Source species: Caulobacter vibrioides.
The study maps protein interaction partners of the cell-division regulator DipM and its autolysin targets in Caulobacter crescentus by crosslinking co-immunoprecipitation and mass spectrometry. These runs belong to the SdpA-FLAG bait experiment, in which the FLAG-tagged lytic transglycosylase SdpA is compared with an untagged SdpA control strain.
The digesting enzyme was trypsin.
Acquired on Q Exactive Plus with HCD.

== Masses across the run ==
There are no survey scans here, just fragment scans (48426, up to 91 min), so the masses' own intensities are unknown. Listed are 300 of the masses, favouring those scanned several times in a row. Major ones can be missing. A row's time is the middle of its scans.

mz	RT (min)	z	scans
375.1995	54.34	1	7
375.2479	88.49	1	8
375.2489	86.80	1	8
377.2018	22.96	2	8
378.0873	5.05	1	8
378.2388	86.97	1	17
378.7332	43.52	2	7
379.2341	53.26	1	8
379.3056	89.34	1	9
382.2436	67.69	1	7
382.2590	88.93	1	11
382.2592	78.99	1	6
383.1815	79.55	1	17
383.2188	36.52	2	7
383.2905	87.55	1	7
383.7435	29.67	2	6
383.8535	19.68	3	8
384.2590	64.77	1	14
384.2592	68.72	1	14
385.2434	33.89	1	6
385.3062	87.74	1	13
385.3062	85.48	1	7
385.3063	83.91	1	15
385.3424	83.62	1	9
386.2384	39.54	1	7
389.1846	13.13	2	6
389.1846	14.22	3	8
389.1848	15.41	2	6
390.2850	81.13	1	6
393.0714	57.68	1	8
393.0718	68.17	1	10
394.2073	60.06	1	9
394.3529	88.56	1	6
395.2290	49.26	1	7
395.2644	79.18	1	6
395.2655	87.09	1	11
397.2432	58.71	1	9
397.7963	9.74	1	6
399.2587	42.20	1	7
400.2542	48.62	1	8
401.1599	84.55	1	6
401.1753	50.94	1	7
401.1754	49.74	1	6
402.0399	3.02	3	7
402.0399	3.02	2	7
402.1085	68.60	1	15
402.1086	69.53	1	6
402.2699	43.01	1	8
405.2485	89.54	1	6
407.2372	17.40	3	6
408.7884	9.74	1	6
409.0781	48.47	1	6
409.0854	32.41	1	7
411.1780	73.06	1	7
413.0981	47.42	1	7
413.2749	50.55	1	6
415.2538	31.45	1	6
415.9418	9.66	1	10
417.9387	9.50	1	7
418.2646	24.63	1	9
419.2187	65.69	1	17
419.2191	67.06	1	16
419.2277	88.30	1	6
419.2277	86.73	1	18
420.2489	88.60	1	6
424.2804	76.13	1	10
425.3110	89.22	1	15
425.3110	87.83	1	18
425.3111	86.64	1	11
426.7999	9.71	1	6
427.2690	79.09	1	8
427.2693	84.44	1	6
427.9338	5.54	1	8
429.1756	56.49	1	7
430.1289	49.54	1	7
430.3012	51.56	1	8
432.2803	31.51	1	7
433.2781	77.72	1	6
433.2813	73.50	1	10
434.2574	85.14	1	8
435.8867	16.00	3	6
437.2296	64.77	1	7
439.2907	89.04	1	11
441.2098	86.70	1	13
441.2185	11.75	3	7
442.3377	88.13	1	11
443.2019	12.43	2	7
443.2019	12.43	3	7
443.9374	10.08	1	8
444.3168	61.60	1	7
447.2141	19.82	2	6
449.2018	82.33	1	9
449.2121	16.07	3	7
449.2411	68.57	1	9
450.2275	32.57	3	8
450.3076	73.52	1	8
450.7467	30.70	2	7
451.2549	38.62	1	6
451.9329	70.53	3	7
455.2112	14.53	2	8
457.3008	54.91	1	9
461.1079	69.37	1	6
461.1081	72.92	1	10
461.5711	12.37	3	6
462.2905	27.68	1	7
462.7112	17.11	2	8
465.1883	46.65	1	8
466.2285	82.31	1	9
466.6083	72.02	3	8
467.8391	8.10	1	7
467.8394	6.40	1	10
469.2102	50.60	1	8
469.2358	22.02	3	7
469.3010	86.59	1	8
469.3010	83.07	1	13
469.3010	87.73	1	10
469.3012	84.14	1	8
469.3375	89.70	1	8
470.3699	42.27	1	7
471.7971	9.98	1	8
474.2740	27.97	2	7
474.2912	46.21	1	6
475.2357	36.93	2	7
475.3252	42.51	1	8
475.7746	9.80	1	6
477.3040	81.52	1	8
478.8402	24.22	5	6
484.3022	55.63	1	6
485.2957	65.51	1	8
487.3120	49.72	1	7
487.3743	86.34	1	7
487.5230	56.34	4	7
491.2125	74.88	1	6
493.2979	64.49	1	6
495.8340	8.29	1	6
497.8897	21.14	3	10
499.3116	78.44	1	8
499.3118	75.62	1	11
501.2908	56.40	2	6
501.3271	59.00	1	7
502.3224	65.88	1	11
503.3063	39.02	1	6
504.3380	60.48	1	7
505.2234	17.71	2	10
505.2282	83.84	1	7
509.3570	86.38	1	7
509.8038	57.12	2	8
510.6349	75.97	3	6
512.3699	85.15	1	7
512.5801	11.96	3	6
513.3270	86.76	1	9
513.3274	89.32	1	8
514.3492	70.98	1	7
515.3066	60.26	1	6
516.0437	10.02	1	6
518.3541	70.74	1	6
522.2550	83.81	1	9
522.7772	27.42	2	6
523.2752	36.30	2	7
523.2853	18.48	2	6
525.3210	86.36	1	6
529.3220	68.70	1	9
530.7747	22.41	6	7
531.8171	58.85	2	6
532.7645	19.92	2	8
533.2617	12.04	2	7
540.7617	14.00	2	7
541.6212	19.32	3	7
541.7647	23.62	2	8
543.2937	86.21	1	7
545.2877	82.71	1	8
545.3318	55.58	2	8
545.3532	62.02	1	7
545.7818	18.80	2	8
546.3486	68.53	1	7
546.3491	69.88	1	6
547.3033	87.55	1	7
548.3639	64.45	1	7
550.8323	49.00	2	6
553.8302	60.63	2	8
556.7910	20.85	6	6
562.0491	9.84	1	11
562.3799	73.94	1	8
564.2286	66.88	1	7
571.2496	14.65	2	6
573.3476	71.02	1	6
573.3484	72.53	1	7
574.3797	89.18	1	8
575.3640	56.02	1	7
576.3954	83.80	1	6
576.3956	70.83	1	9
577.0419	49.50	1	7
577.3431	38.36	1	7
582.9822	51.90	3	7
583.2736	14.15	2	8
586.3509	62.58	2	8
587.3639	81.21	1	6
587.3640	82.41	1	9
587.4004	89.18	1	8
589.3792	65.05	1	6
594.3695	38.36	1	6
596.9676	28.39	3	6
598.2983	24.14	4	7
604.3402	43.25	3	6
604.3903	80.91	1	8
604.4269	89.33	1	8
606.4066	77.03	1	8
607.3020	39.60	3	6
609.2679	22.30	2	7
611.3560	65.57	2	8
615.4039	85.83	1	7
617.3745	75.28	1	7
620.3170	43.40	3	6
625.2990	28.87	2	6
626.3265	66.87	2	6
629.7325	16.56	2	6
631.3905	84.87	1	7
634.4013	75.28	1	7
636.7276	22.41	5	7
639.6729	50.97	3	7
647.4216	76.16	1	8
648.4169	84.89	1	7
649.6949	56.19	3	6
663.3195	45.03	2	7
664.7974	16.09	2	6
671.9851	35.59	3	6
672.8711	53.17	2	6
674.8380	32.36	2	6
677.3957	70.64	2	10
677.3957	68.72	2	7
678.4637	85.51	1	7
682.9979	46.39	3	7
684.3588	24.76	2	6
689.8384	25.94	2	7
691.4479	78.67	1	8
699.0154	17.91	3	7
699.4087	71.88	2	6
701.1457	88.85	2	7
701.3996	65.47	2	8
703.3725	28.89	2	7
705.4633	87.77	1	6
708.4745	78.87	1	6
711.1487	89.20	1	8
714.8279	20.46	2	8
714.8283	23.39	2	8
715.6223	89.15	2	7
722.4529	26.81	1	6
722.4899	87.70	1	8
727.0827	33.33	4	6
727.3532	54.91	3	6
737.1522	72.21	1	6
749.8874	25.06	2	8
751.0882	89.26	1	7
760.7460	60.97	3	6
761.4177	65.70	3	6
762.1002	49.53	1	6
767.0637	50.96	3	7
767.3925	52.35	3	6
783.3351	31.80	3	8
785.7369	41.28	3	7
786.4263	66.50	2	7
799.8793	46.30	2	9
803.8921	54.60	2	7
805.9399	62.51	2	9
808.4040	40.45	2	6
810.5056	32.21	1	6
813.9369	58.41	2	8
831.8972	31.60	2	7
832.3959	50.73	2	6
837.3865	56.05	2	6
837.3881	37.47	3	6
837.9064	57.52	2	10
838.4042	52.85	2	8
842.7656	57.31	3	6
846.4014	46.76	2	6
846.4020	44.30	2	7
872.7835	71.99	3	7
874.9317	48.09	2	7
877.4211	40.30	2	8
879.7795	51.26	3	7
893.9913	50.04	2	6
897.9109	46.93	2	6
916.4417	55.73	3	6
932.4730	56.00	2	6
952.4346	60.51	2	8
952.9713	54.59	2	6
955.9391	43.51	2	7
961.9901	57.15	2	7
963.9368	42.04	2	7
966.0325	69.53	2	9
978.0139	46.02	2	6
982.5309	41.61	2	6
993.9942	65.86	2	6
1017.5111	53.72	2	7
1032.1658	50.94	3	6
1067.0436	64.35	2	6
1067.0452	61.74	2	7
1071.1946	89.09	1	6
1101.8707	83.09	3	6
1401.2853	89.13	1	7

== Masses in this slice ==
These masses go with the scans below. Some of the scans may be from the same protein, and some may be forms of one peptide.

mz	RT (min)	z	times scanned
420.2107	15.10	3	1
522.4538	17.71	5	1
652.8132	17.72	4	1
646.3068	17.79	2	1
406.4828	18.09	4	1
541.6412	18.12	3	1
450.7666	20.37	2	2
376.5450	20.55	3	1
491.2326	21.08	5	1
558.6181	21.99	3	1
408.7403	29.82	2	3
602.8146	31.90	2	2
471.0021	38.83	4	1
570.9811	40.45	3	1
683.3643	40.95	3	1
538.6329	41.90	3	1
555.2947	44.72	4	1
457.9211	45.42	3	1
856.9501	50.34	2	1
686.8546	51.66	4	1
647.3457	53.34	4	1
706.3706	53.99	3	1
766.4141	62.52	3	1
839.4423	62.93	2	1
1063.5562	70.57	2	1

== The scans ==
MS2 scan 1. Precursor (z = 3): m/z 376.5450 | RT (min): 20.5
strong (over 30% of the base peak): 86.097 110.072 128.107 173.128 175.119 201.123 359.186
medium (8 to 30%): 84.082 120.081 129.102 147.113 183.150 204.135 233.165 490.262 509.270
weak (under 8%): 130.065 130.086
Shortlist:
#1 VTPLHAGFTGK, 0.99
From: Glycosyltransferase family 99 protein WbsX (CCNA_00669, A0A0H3C4C1)
Peak labels: immonium K-NH3 = 84.082; immonium L/I = 86.097; immonium H = 110.072; immonium F = 120.081; y1-H2O = 129.102; y1-NH3 = 130.086; y1 = 147.113; a2 = 173.128; b2 = 201.123; y2 = 204.135; y7²⁺ = 359.186; y5 = 509.270

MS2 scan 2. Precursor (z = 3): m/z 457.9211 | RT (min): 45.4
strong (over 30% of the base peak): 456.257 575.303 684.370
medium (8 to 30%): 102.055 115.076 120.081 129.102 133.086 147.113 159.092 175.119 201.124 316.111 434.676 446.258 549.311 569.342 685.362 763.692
Shortlist:
#1 ARLDIDLEDAIK, 0.99
From: DnaJ-class molecular chaperone (CCNA_02860, A0A0H3CBN0)
Peak labels: immonium E = 102.055; y1-H2O = 129.102; y1 = 147.113; int. EDA = 316.111; y4 = 446.258; b4 = 456.257; b5 = 569.342; y5 = 575.303; b6 = 684.370

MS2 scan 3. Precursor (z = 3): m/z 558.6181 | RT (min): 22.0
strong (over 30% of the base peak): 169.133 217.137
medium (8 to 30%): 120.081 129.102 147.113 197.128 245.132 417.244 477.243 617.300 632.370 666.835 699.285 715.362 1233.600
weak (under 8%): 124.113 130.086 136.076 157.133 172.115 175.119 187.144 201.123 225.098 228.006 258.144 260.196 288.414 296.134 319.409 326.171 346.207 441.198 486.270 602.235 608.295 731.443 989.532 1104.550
Shortlist:
#1 IMPVEDEEVSKAAQK, 0.99
From: Dihydrolipoyl dehydrogenase (CCNA_01805, A0A0H3C955)
Peak labels: y1-H2O = 129.102; y1-NH3 = 130.086; y1 = 147.113; int. PV-CO = 169.133; int. PV = 197.128; a2 = 217.137; b2 = 245.132; y2-NH3 = 258.144; int. PVE = 326.171; y3 = 346.207; y4 = 417.244; int. PVED = 441.198; y13³⁺ = 477.243; y11-H2O²⁺ = 608.295; y11²⁺ = 617.300; y6 = 632.370; y12²⁺ = 666.835; int. PVEDEE = 699.285; y13²⁺ = 715.362; y7 = 731.443; y9 = 989.532; y10 = 1104.550; y11 = 1233.600

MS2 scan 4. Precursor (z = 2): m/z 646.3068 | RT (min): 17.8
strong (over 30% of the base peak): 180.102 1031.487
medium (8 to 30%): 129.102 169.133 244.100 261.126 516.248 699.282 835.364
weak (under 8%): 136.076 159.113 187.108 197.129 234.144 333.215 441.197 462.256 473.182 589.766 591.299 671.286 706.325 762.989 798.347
Shortlist:
#1 IM[+15.9949]PVEDEEVSK, 0.99
From: Dihydrolipoyl dehydrogenase (CCNA_01805, A0A0H3C955)
Peak labels: y1-H2O = 129.102; b2-CH4SO = 197.129; y2 = 234.144; b2 = 261.126; y3 = 333.215; int. PVED = 441.197; y4 = 462.256; y9²⁺ = 516.248; y10²⁺ = 589.766; y5 = 591.299; int. PVEDEE = 699.282; y6 = 706.325; y7 = 835.364; y9 = 1031.487

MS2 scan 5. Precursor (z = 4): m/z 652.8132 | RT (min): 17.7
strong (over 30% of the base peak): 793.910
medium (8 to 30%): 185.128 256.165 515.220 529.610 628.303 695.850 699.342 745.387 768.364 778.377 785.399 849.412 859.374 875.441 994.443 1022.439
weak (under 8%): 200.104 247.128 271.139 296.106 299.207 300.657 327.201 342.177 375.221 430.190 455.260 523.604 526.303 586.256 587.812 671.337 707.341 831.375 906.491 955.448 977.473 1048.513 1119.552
Shortlist:
#1 GRDGEIAC[+57.0215]YPVSENHHEGGVLRR, 0.90
From: N5-carboxyaminoimidazole ribonucleotide synthase (purK, A0A0H3CBG8)
Peak labels: b8²⁺ = 430.190; b5 = 515.220; y14³⁺ = 529.610; y10²⁺ = 587.812; b6 = 628.303; y12²⁺ = 695.850; b7 = 699.342; y13²⁺ = 745.387; y14-NH3²⁺ = 785.399; y14²⁺ = 793.910; a8 = 831.375; b8 = 859.374; y15²⁺ = 875.441; y8-NH3 = 906.491; y16²⁺ = 955.448; a9 = 994.443; b9 = 1022.439
Likely interfering peptide: LAAAQAAM[+15.9949]ANKVE [z=2] - b2 = 185.128; y2 = 247.128; b3 = 256.165; b4 = 327.201; y3 = 375.221; b5 = 455.260; y6 = 707.341; y7 = 778.377; y8 = 849.412; y9 = 977.473; y10 = 1048.513; y11 = 1119.552

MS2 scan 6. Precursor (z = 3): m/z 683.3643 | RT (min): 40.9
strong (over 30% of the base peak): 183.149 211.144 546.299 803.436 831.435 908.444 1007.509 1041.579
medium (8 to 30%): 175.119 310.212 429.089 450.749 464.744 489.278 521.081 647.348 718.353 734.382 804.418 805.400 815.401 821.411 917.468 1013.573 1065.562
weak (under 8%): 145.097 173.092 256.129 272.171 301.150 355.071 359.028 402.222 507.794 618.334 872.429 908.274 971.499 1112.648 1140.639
Shortlist:
#1 FLRDEGIPIVSSSTGGVSAR, 0.99
From: Probable chemoreceptor glutamine deamidase CheD (cheD, B8GZ98)
Peak labels: y1 = 175.119; int. IP-CO = 183.149; int. IP = 211.144; int. GGVS = 301.150; int. PIV = 310.212; b8²⁺ = 464.744; y5 = 489.278; y6 = 546.299; y7 = 647.348; b6 = 718.353; y8 = 734.382; a7 = 803.436; y9 = 821.411; b7 = 831.435; y10 = 908.444; y11 = 1007.509; a9 = 1013.573; b9 = 1041.579; a10 = 1112.648; b10 = 1140.639

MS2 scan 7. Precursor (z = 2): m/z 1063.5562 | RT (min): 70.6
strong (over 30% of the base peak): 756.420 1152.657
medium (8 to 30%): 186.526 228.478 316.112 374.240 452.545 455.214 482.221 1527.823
Shortlist:
#1 EGEALVM[+15.9949]DLPVSIPDAVLGGK, 0.90
From: DnaJ-class molecular chaperone (CCNA_02860, A0A0H3CBN0)
Peak labels: b3 = 316.112; y4 = 374.240; b5-H2O = 482.221; y8 = 756.420; y12 = 1152.657

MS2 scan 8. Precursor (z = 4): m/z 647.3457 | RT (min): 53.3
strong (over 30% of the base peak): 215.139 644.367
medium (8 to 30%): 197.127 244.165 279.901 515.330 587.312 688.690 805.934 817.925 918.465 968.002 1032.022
Shortlist:
#1 EIPAIGAVSDGDKIWTYRDALAPK, 0.60
From: Dihydrolipoyl dehydrogenase (CCNA_01805, A0A0H3C955), if the peptide is right
Peak labels: a2 = 215.139; y2 = 244.165; y16²⁺ = 918.465; y17²⁺ = 968.002; y19²⁺ = 1032.022

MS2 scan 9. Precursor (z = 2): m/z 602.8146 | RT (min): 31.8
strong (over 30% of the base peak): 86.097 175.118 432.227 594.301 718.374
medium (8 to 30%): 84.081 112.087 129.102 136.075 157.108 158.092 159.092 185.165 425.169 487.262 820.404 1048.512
Shortlist:
#1 RVEFWPASGR, 0.90
From: Probable chemoreceptor glutamine deamidase CheD (cheD, B8GZ98)
Peak labels: immonium R-NH3 = 112.087; y1-H2O = 157.108; y1-NH3 = 158.092; immonium W = 159.092; y1 = 175.118; y5 = 487.262; prec-NH3²⁺ = 594.301; b5 = 718.374; y7 = 820.404; y9 = 1048.512

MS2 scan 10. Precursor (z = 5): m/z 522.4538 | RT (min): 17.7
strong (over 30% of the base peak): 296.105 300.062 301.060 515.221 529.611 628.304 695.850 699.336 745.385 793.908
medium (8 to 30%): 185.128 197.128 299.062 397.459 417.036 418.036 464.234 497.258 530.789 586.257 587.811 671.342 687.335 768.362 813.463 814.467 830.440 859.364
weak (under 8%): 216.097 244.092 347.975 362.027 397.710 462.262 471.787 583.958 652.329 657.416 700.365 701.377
Same neutral mass as scan 5, at another charge and at about the same time. Shared peaks include scan 5's b6, b7, b8, y10²⁺, y12²⁺, y13²⁺, y14²⁺ and y14³⁺.
Shortlist:
#1 GRDGEIAC[+57.0215]YPVSENHHEGGVLRR, 0.99
From: N5-carboxyaminoimidazole ribonucleotide synthase (purK, A0A0H3CBG8)
Peak labels: int. IA = 185.128; int. PV = 197.128; int. EN-CO = 216.097; int. EN = 244.092; y8²⁺ = 462.262; y12³⁺ = 464.234; y13³⁺ = 497.258; b5 = 515.221; y14³⁺ = 529.611; y9²⁺ = 530.789; y15³⁺ = 583.958; y10²⁺ = 587.811; b6 = 628.304; y11²⁺ = 652.329; y6 = 657.416; a7 = 671.342; y12-NH3²⁺ = 687.335; y12²⁺ = 695.850; b7 = 699.336; y13²⁺ = 745.385; y14²⁺ = 793.908; b8 = 859.364

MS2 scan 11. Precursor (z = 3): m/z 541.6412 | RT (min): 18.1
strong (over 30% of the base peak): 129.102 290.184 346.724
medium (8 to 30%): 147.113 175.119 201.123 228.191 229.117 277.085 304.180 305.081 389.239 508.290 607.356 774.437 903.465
Shortlist:
#1 HKIEVIEGEAKLEK, 0.90
From: Dihydrolipoyl dehydrogenase (CCNA_01805, A0A0H3C955)
Peak labels: y1-H2O = 129.102; y1 = 147.113; b5²⁺ = 304.180; y3 = 389.239; b4 = 508.290; b5 = 607.356; y7 = 774.437; y8 = 903.465

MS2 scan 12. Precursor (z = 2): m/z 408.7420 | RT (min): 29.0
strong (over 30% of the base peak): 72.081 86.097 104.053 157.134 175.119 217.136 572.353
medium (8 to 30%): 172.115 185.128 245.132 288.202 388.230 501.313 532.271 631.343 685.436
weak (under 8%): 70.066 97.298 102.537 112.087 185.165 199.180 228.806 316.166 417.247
Shortlist:
#1 MLALAAAR, 0.99
From: N5-carboxyaminoimidazole ribonucleotide synthase (purK, A0A0H3CBG8)
Peak labels: immonium L/I = 86.097; immonium M = 104.053; immonium R-NH3 = 112.087; int. LA-CO = 157.134; y1 = 175.119; int. LA = 185.128; a2 = 217.136; b2 = 245.132; b3 = 316.166; y4 = 388.230; y5 = 501.313; y6 = 572.353; y7 = 685.436

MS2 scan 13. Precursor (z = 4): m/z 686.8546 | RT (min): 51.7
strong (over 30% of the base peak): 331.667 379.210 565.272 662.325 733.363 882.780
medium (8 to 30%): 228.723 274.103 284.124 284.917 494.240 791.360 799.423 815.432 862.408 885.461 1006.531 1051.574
Shortlist:
#1 VSDAEAAFDKIGRQPAILEAPADFGR, 0.90
From: N5-carboxyaminoimidazole ribonucleotide synthase (purK, A0A0H3CBG8)
Peak labels: int. SDA = 274.103; b3-H2O = 284.124; y6²⁺ = 331.667; y3 = 379.210; y4 = 494.240; y5 = 565.272; y6 = 662.325; y7 = 733.363; b8 = 791.360; y15²⁺ = 799.423; y8 = 862.408; b17²⁺ = 885.461; b19²⁺ = 1006.531

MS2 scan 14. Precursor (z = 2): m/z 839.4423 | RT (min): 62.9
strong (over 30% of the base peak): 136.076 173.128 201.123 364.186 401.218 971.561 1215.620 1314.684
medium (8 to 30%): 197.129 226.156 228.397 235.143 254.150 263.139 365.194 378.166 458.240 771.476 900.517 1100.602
Shortlist:
#1 SLYVDEAEVEAAILR, 0.99
From: ArsR family/SAM-dependent transcriptional regulator (CCNA_02225, A0A0H3C9V6)
Peak labels: immonium Y = 136.076; a2 = 173.128; b2 = 201.123; int. YV-CO = 235.143; int. YV = 263.139; b3 = 364.186; int. YVD = 378.166; y7 = 771.476; y8 = 900.517; y9 = 971.561; y10 = 1100.602; y11 = 1215.620; y12 = 1314.684

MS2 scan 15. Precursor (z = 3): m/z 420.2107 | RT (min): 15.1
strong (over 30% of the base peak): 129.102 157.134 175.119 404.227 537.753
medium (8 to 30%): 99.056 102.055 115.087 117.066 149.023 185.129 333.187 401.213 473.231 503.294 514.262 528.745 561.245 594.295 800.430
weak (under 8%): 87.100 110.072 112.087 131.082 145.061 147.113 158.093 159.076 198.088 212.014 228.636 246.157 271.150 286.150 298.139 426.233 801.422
Shortlist:
#1 AIERLDC[+57.0215]PER, 0.99
From: Exported protein (CCNA_01521, A0A0H3C6U0)
Peak labels: immonium E = 102.055; immonium R-NH3 = 112.087; a2 = 157.134; y1-NH3 = 158.093; y1 = 175.119; b2 = 185.129; y2-H2O = 286.150; y3 = 401.213; y7²⁺ = 473.231; int. ERLD = 514.262; y8-H2O²⁺ = 528.745; y8²⁺ = 537.753; y4 = 561.245; y9²⁺ = 594.295
Likely interfering peptide: GSAIKPAEVASAR [z=3] - b2 = 145.061; y2 = 246.157; y3 = 333.187; y4 = 404.227; y5 = 503.294; y8 = 800.430

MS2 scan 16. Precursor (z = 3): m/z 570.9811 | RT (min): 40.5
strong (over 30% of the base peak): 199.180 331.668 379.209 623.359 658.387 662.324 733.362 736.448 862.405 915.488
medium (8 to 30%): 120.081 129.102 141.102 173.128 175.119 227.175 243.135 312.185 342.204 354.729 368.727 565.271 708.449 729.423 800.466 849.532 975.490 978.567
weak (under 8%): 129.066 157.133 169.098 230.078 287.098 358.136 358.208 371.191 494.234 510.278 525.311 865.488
Against scan 13, the neutral mass is about 1033.47 Da lighter. Shared peaks include that scan's y3, y4, y5, y6, y6²⁺, y7 and y8. Shifted by that mass, divided by the ion's charge: that scan's b17²⁺ to 368.727 (b7²⁺ here).
Shortlist:
#1 IGRQPAILEAPADFGR, 0.99
From: N5-carboxyaminoimidazole ribonucleotide synthase (purK, A0A0H3CBG8)
Peak labels: immonium F = 120.081; int. PA-CO = 141.102; int. PA = 169.098; y1 = 175.119; int. IL-CO = 199.180; int. IL = 227.175; int. LE = 243.135; b6²⁺ = 312.185; y6²⁺ = 331.668; b7²⁺ = 368.727; y3 = 379.209; y4 = 494.234; b10²⁺ = 525.311; y5 = 565.271; b6 = 623.359; y6 = 662.324; a7 = 708.449; y7 = 733.362; b7 = 736.448; b8 = 849.532; y8 = 862.405; y9 = 975.490; b9 = 978.567

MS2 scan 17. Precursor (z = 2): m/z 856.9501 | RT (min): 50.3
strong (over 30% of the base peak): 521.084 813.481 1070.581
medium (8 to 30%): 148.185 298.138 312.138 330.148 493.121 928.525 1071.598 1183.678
Shortlist:
#1 EAPMTIAADPTLEVVR, 0.90
From: M61 glycyl aminopeptidase (CCNA_02622, A0A0H3CCL1)
Peak labels: b3 = 298.138; int. PMT-H2O = 312.138; int. PMT = 330.148; y7 = 813.481; y10 = 1070.581; y11 = 1183.678

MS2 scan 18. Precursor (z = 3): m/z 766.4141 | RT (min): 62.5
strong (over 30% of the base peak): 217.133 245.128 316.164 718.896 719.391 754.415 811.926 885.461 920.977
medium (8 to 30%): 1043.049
Shortlist:
#1 IVPFAFDAPEGDLALARPIER, 0.90
From: Glutamine-dependent NAD(+) synthetase (nadE, A0A0H3CE54)
Peak labels: int. PF-CO = 217.133; int. PF = 245.128; int. PFA = 316.164; y13²⁺ = 718.896; y14²⁺ = 754.415; y15²⁺ = 811.926; y16²⁺ = 885.461; y17²⁺ = 920.977; y19²⁺ = 1043.049

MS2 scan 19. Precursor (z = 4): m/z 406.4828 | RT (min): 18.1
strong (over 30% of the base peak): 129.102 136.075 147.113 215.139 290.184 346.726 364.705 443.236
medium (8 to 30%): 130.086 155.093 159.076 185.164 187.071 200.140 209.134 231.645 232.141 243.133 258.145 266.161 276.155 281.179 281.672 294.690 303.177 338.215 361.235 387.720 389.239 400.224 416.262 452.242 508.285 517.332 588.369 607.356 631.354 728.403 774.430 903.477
Same neutral mass as scan 11, in a different charge state and at about the same time. The peaks in common include scan 11's b4, b5, y1, y3, y7 and y8.
Shortlist:
#1 HKIEVIEGEAKLEK, 0.99
From: Dihydrolipoyl dehydrogenase (CCNA_01805, A0A0H3C955)
Peak labels: y1-H2O = 129.102; y1-NH3 = 130.086; y1 = 147.113; y2-H2O = 258.145; b2 = 266.161; y2 = 276.155; y5²⁺ = 294.690; b3-H2O = 361.235; y7²⁺ = 387.720; y3 = 389.239; y8-H2O²⁺ = 443.236; y8²⁺ = 452.242; b4 = 508.285; y4 = 517.332; y5 = 588.369; b5 = 607.356; y7 = 774.430; y8 = 903.477

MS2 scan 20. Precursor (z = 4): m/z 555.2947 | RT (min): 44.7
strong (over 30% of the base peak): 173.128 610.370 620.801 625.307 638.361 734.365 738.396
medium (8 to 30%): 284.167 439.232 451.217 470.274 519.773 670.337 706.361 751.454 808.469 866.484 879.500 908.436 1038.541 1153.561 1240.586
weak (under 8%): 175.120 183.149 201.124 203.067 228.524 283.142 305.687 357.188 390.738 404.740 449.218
Shortlist:
#1 AREIPAIGAVSDGDKIWTYR, 0.99
From: Dihydrolipoyl dehydrogenase (CCNA_01805, A0A0H3C955)
Peak labels: y1 = 175.120; int. SD = 203.067; b5²⁺ = 284.167; b3 = 357.188; b8²⁺ = 404.740; y3 = 439.232; b4 = 470.274; y8²⁺ = 519.773; a6 = 610.370; y10²⁺ = 620.801; y4 = 625.307; b6 = 638.361; y11²⁺ = 670.337; y13²⁺ = 734.365; y5 = 738.396; b7 = 751.454; b8 = 808.469; y6 = 866.484; b9 = 879.500; y8 = 1038.541; y9 = 1153.561; y10 = 1240.586

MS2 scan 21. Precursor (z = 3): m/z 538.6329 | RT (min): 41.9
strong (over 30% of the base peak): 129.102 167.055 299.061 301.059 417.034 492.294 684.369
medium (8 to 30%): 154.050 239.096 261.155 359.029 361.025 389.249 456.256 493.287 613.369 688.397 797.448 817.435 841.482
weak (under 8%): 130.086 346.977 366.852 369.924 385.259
Relative to scan 2, the neutral mass is about 242.14 Da heavier. The peaks in common include that scan's b4 and b6. Moved by the same mass: that scan's y1 to 389.249 (y4 here), y4 to 688.397 (y7 here), y5 to 817.435 (y8 here).
Shortlist:
#1 ARLDIDLEDAIKGGK, 0.90
From: DnaJ-class molecular chaperone (CCNA_02860, A0A0H3CBN0)
Peak labels: y1-H2O = 129.102; y1-NH3 = 130.086; y3 = 261.155; y4 = 389.249; b4 = 456.256; b6 = 684.369; y7 = 688.397; b7 = 797.448; y8 = 817.435

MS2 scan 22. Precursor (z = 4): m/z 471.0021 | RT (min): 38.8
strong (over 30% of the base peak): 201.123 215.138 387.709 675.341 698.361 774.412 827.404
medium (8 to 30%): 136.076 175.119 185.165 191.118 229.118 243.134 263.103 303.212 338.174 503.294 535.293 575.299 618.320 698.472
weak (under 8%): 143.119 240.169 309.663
Shortlist:
#1 FKQVSAAFDIVGDAEKR, 0.90
From: DnaJ-class molecular chaperone (CCNA_02860, A0A0H3CBN0)
Peak labels: y1 = 175.119; int. DI-CO = 201.123; int. DI = 229.118; int. FD = 263.103; y2 = 303.212; y5²⁺ = 309.663; y6²⁺ = 338.174; y7²⁺ = 387.709; b4 = 503.294; y10²⁺ = 575.299; y5 = 618.320; y6 = 675.341; y7 = 774.412

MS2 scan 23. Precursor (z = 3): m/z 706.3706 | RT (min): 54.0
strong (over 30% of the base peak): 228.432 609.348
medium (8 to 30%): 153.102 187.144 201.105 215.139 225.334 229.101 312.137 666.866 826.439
Shortlist:
#1 EAPMTIAADPTLEVVRFEK, 0.60
From: M61 glycyl aminopeptidase (CCNA_02622, A0A0H3CCL1), if the peptide is right
Peak labels: y10²⁺ = 609.348; y11²⁺ = 666.866

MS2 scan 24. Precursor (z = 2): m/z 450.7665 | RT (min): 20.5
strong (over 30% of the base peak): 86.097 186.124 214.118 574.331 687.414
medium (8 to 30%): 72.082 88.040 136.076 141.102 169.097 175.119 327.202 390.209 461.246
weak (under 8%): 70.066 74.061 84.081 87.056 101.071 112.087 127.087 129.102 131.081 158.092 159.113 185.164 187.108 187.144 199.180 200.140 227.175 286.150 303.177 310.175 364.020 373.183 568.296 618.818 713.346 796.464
Shortlist:
#1 NVILASGAR, 0.99
From: Dihydrolipoyl dehydrogenase (CCNA_01805, A0A0H3C955)
Peak labels: immonium V = 72.082; immonium L/I = 86.097; a1 = 87.056; immonium R-NH3 = 112.087; y1-NH3 = 158.092; y1 = 175.119; a2 = 186.124; int. IL-CO = 199.180; b2 = 214.118; int. IL = 227.175; y3-NH3 = 286.150; y3 = 303.177; b3-NH3 = 310.175; b3 = 327.202; y4-NH3 = 373.183; y4 = 390.209; y5 = 461.246; y6 = 574.331; y7 = 687.414

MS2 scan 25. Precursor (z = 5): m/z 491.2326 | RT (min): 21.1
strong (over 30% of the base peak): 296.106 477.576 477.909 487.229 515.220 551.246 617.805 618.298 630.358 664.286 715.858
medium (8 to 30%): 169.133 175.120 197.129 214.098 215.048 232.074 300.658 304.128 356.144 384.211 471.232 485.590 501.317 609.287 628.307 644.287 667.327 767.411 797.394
Against scan 5, the neutral mass is about 156.10 Da lighter. The peaks in common include that scan's b5 and b6. Moved by the same mass, divided by the ion's charge: scan 5's y12²⁺ to 617.805 (y11²⁺ here), y13²⁺ to 667.327 (y12²⁺ here), y14²⁺ to 715.858 (y13²⁺ here), y14³⁺ to 477.576 (y13³⁺ here), y15²⁺ to 797.394 (y14²⁺ here).
Shortlist:
#1 GRDGEIAC[+57.0215]YPVSENHHEGGVLR, 0.90
From: N5-carboxyaminoimidazole ribonucleotide synthase (purK, A0A0H3CBG8)
Peak labels: int. PV-CO = 169.133; y1 = 175.120; int. PV = 197.129; int. AC[+57.0215] = 232.074; y7²⁺ = 384.211; y13³⁺ = 477.576; y13³⁺ 13C = 477.909; a5 = 487.229; y5 = 501.317; b5 = 515.220; b10-H2O²⁺ = 551.246; y11-NH3²⁺ = 609.287; y11²⁺ = 617.805; b6 = 628.307; y6 = 630.358; b12-H2O²⁺ = 644.287; y12²⁺ = 667.327; y13²⁺ = 715.858; y7 = 767.411; y14²⁺ = 797.394

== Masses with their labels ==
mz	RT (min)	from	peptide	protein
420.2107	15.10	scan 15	AIERLDC[+57.0215]PER	Exported protein (A0A0H3C6U0)
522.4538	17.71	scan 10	GRDGEIAC[+57.0215]YPVSENHHEGGVLRR	purK
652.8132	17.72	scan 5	GRDGEIAC[+57.0215]YPVSENHHEGGVLRR	purK
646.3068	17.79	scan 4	IM[+15.9949]PVEDEEVSK	Dihydrolipoyl dehydrogenase (A0A0H3C955)
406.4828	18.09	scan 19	HKIEVIEGEAKLEK	Dihydrolipoyl dehydrogenase (A0A0H3C955)
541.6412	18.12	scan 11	HKIEVIEGEAKLEK	Dihydrolipoyl dehydrogenase (A0A0H3C955)
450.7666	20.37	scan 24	NVILASGAR	Dihydrolipoyl dehydrogenase (A0A0H3C955)
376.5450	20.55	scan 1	VTPLHAGFTGK	Glycosyltransferase family 99 protein WbsX (A0A0H3C4C1)
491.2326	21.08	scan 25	GRDGEIAC[+57.0215]YPVSENHHEGGVLR	purK
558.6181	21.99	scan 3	IMPVEDEEVSKAAQK	Dihydrolipoyl dehydrogenase (A0A0H3C955)
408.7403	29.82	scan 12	MLALAAAR	purK
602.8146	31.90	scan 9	RVEFWPASGR	cheD
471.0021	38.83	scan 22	FKQVSAAFDIVGDAEKR	DnaJ-class molecular chaperone (A0A0H3CBN0)
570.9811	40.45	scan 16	IGRQPAILEAPADFGR	purK
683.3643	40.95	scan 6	FLRDEGIPIVSSSTGGVSAR	cheD
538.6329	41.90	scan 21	ARLDIDLEDAIKGGK	DnaJ-class molecular chaperone (A0A0H3CBN0)
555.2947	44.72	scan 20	AREIPAIGAVSDGDKIWTYR	Dihydrolipoyl dehydrogenase (A0A0H3C955)
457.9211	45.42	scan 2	ARLDIDLEDAIK	DnaJ-class molecular chaperone (A0A0H3CBN0)
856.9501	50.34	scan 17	EAPMTIAADPTLEVVR	M61 glycyl aminopeptidase (A0A0H3CCL1)
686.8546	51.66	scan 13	VSDAEAAFDKIGRQPAILEAPADFGR	purK
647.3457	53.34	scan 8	EIPAIGAVSDGDKIWTYRDALAPK (uncertain)	Dihydrolipoyl dehydrogenase (A0A0H3C955), if the peptide is right
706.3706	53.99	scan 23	EAPMTIAADPTLEVVRFEK (uncertain)	M61 glycyl aminopeptidase (A0A0H3CCL1), if the peptide is right
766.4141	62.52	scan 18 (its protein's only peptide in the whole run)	IVPFAFDAPEGDLALARPIER	nadE (rests on one peptide)
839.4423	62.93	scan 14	SLYVDEAEVEAAILR	ArsR family/SAM-dependent transcriptional regulator (A0A0H3C9V6)
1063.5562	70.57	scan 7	EGEALVM[+15.9949]DLPVSIPDAVLGGK	DnaJ-class molecular chaperone (A0A0H3CBN0)

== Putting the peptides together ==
- Scans 2, 7, 21 and 22: 4 peptides of DnaJ-class molecular chaperone (CCNA_02860, A0A0H3CBN0). These scans cover residues 46-62, 149-163 and 219-239 of its 314 residues.
- Scans 3, 4, 11, 19, 20 and 24: 5 peptides of Dihydrolipoyl dehydrogenase (CCNA_01805, A0A0H3C955). These scans cover residues 105-118, 141-169 and 213-227 of its 466 residues. Scan 8 may belong here too.
- Scans 5, 10, 12, 13, 16 and 25: 5 peptides of N5-carboxyaminoimidazole ribonucleotide synthase (purK, A0A0H3CBG8). These scans cover residues 23-30, 166-191 and 200-222 of its 361 residues.
- Scans 6 and 9: 2 peptides of Probable chemoreceptor glutamine deamidase CheD (cheD, B8GZ98). These scans cover residues 124-153 of its 187 residues.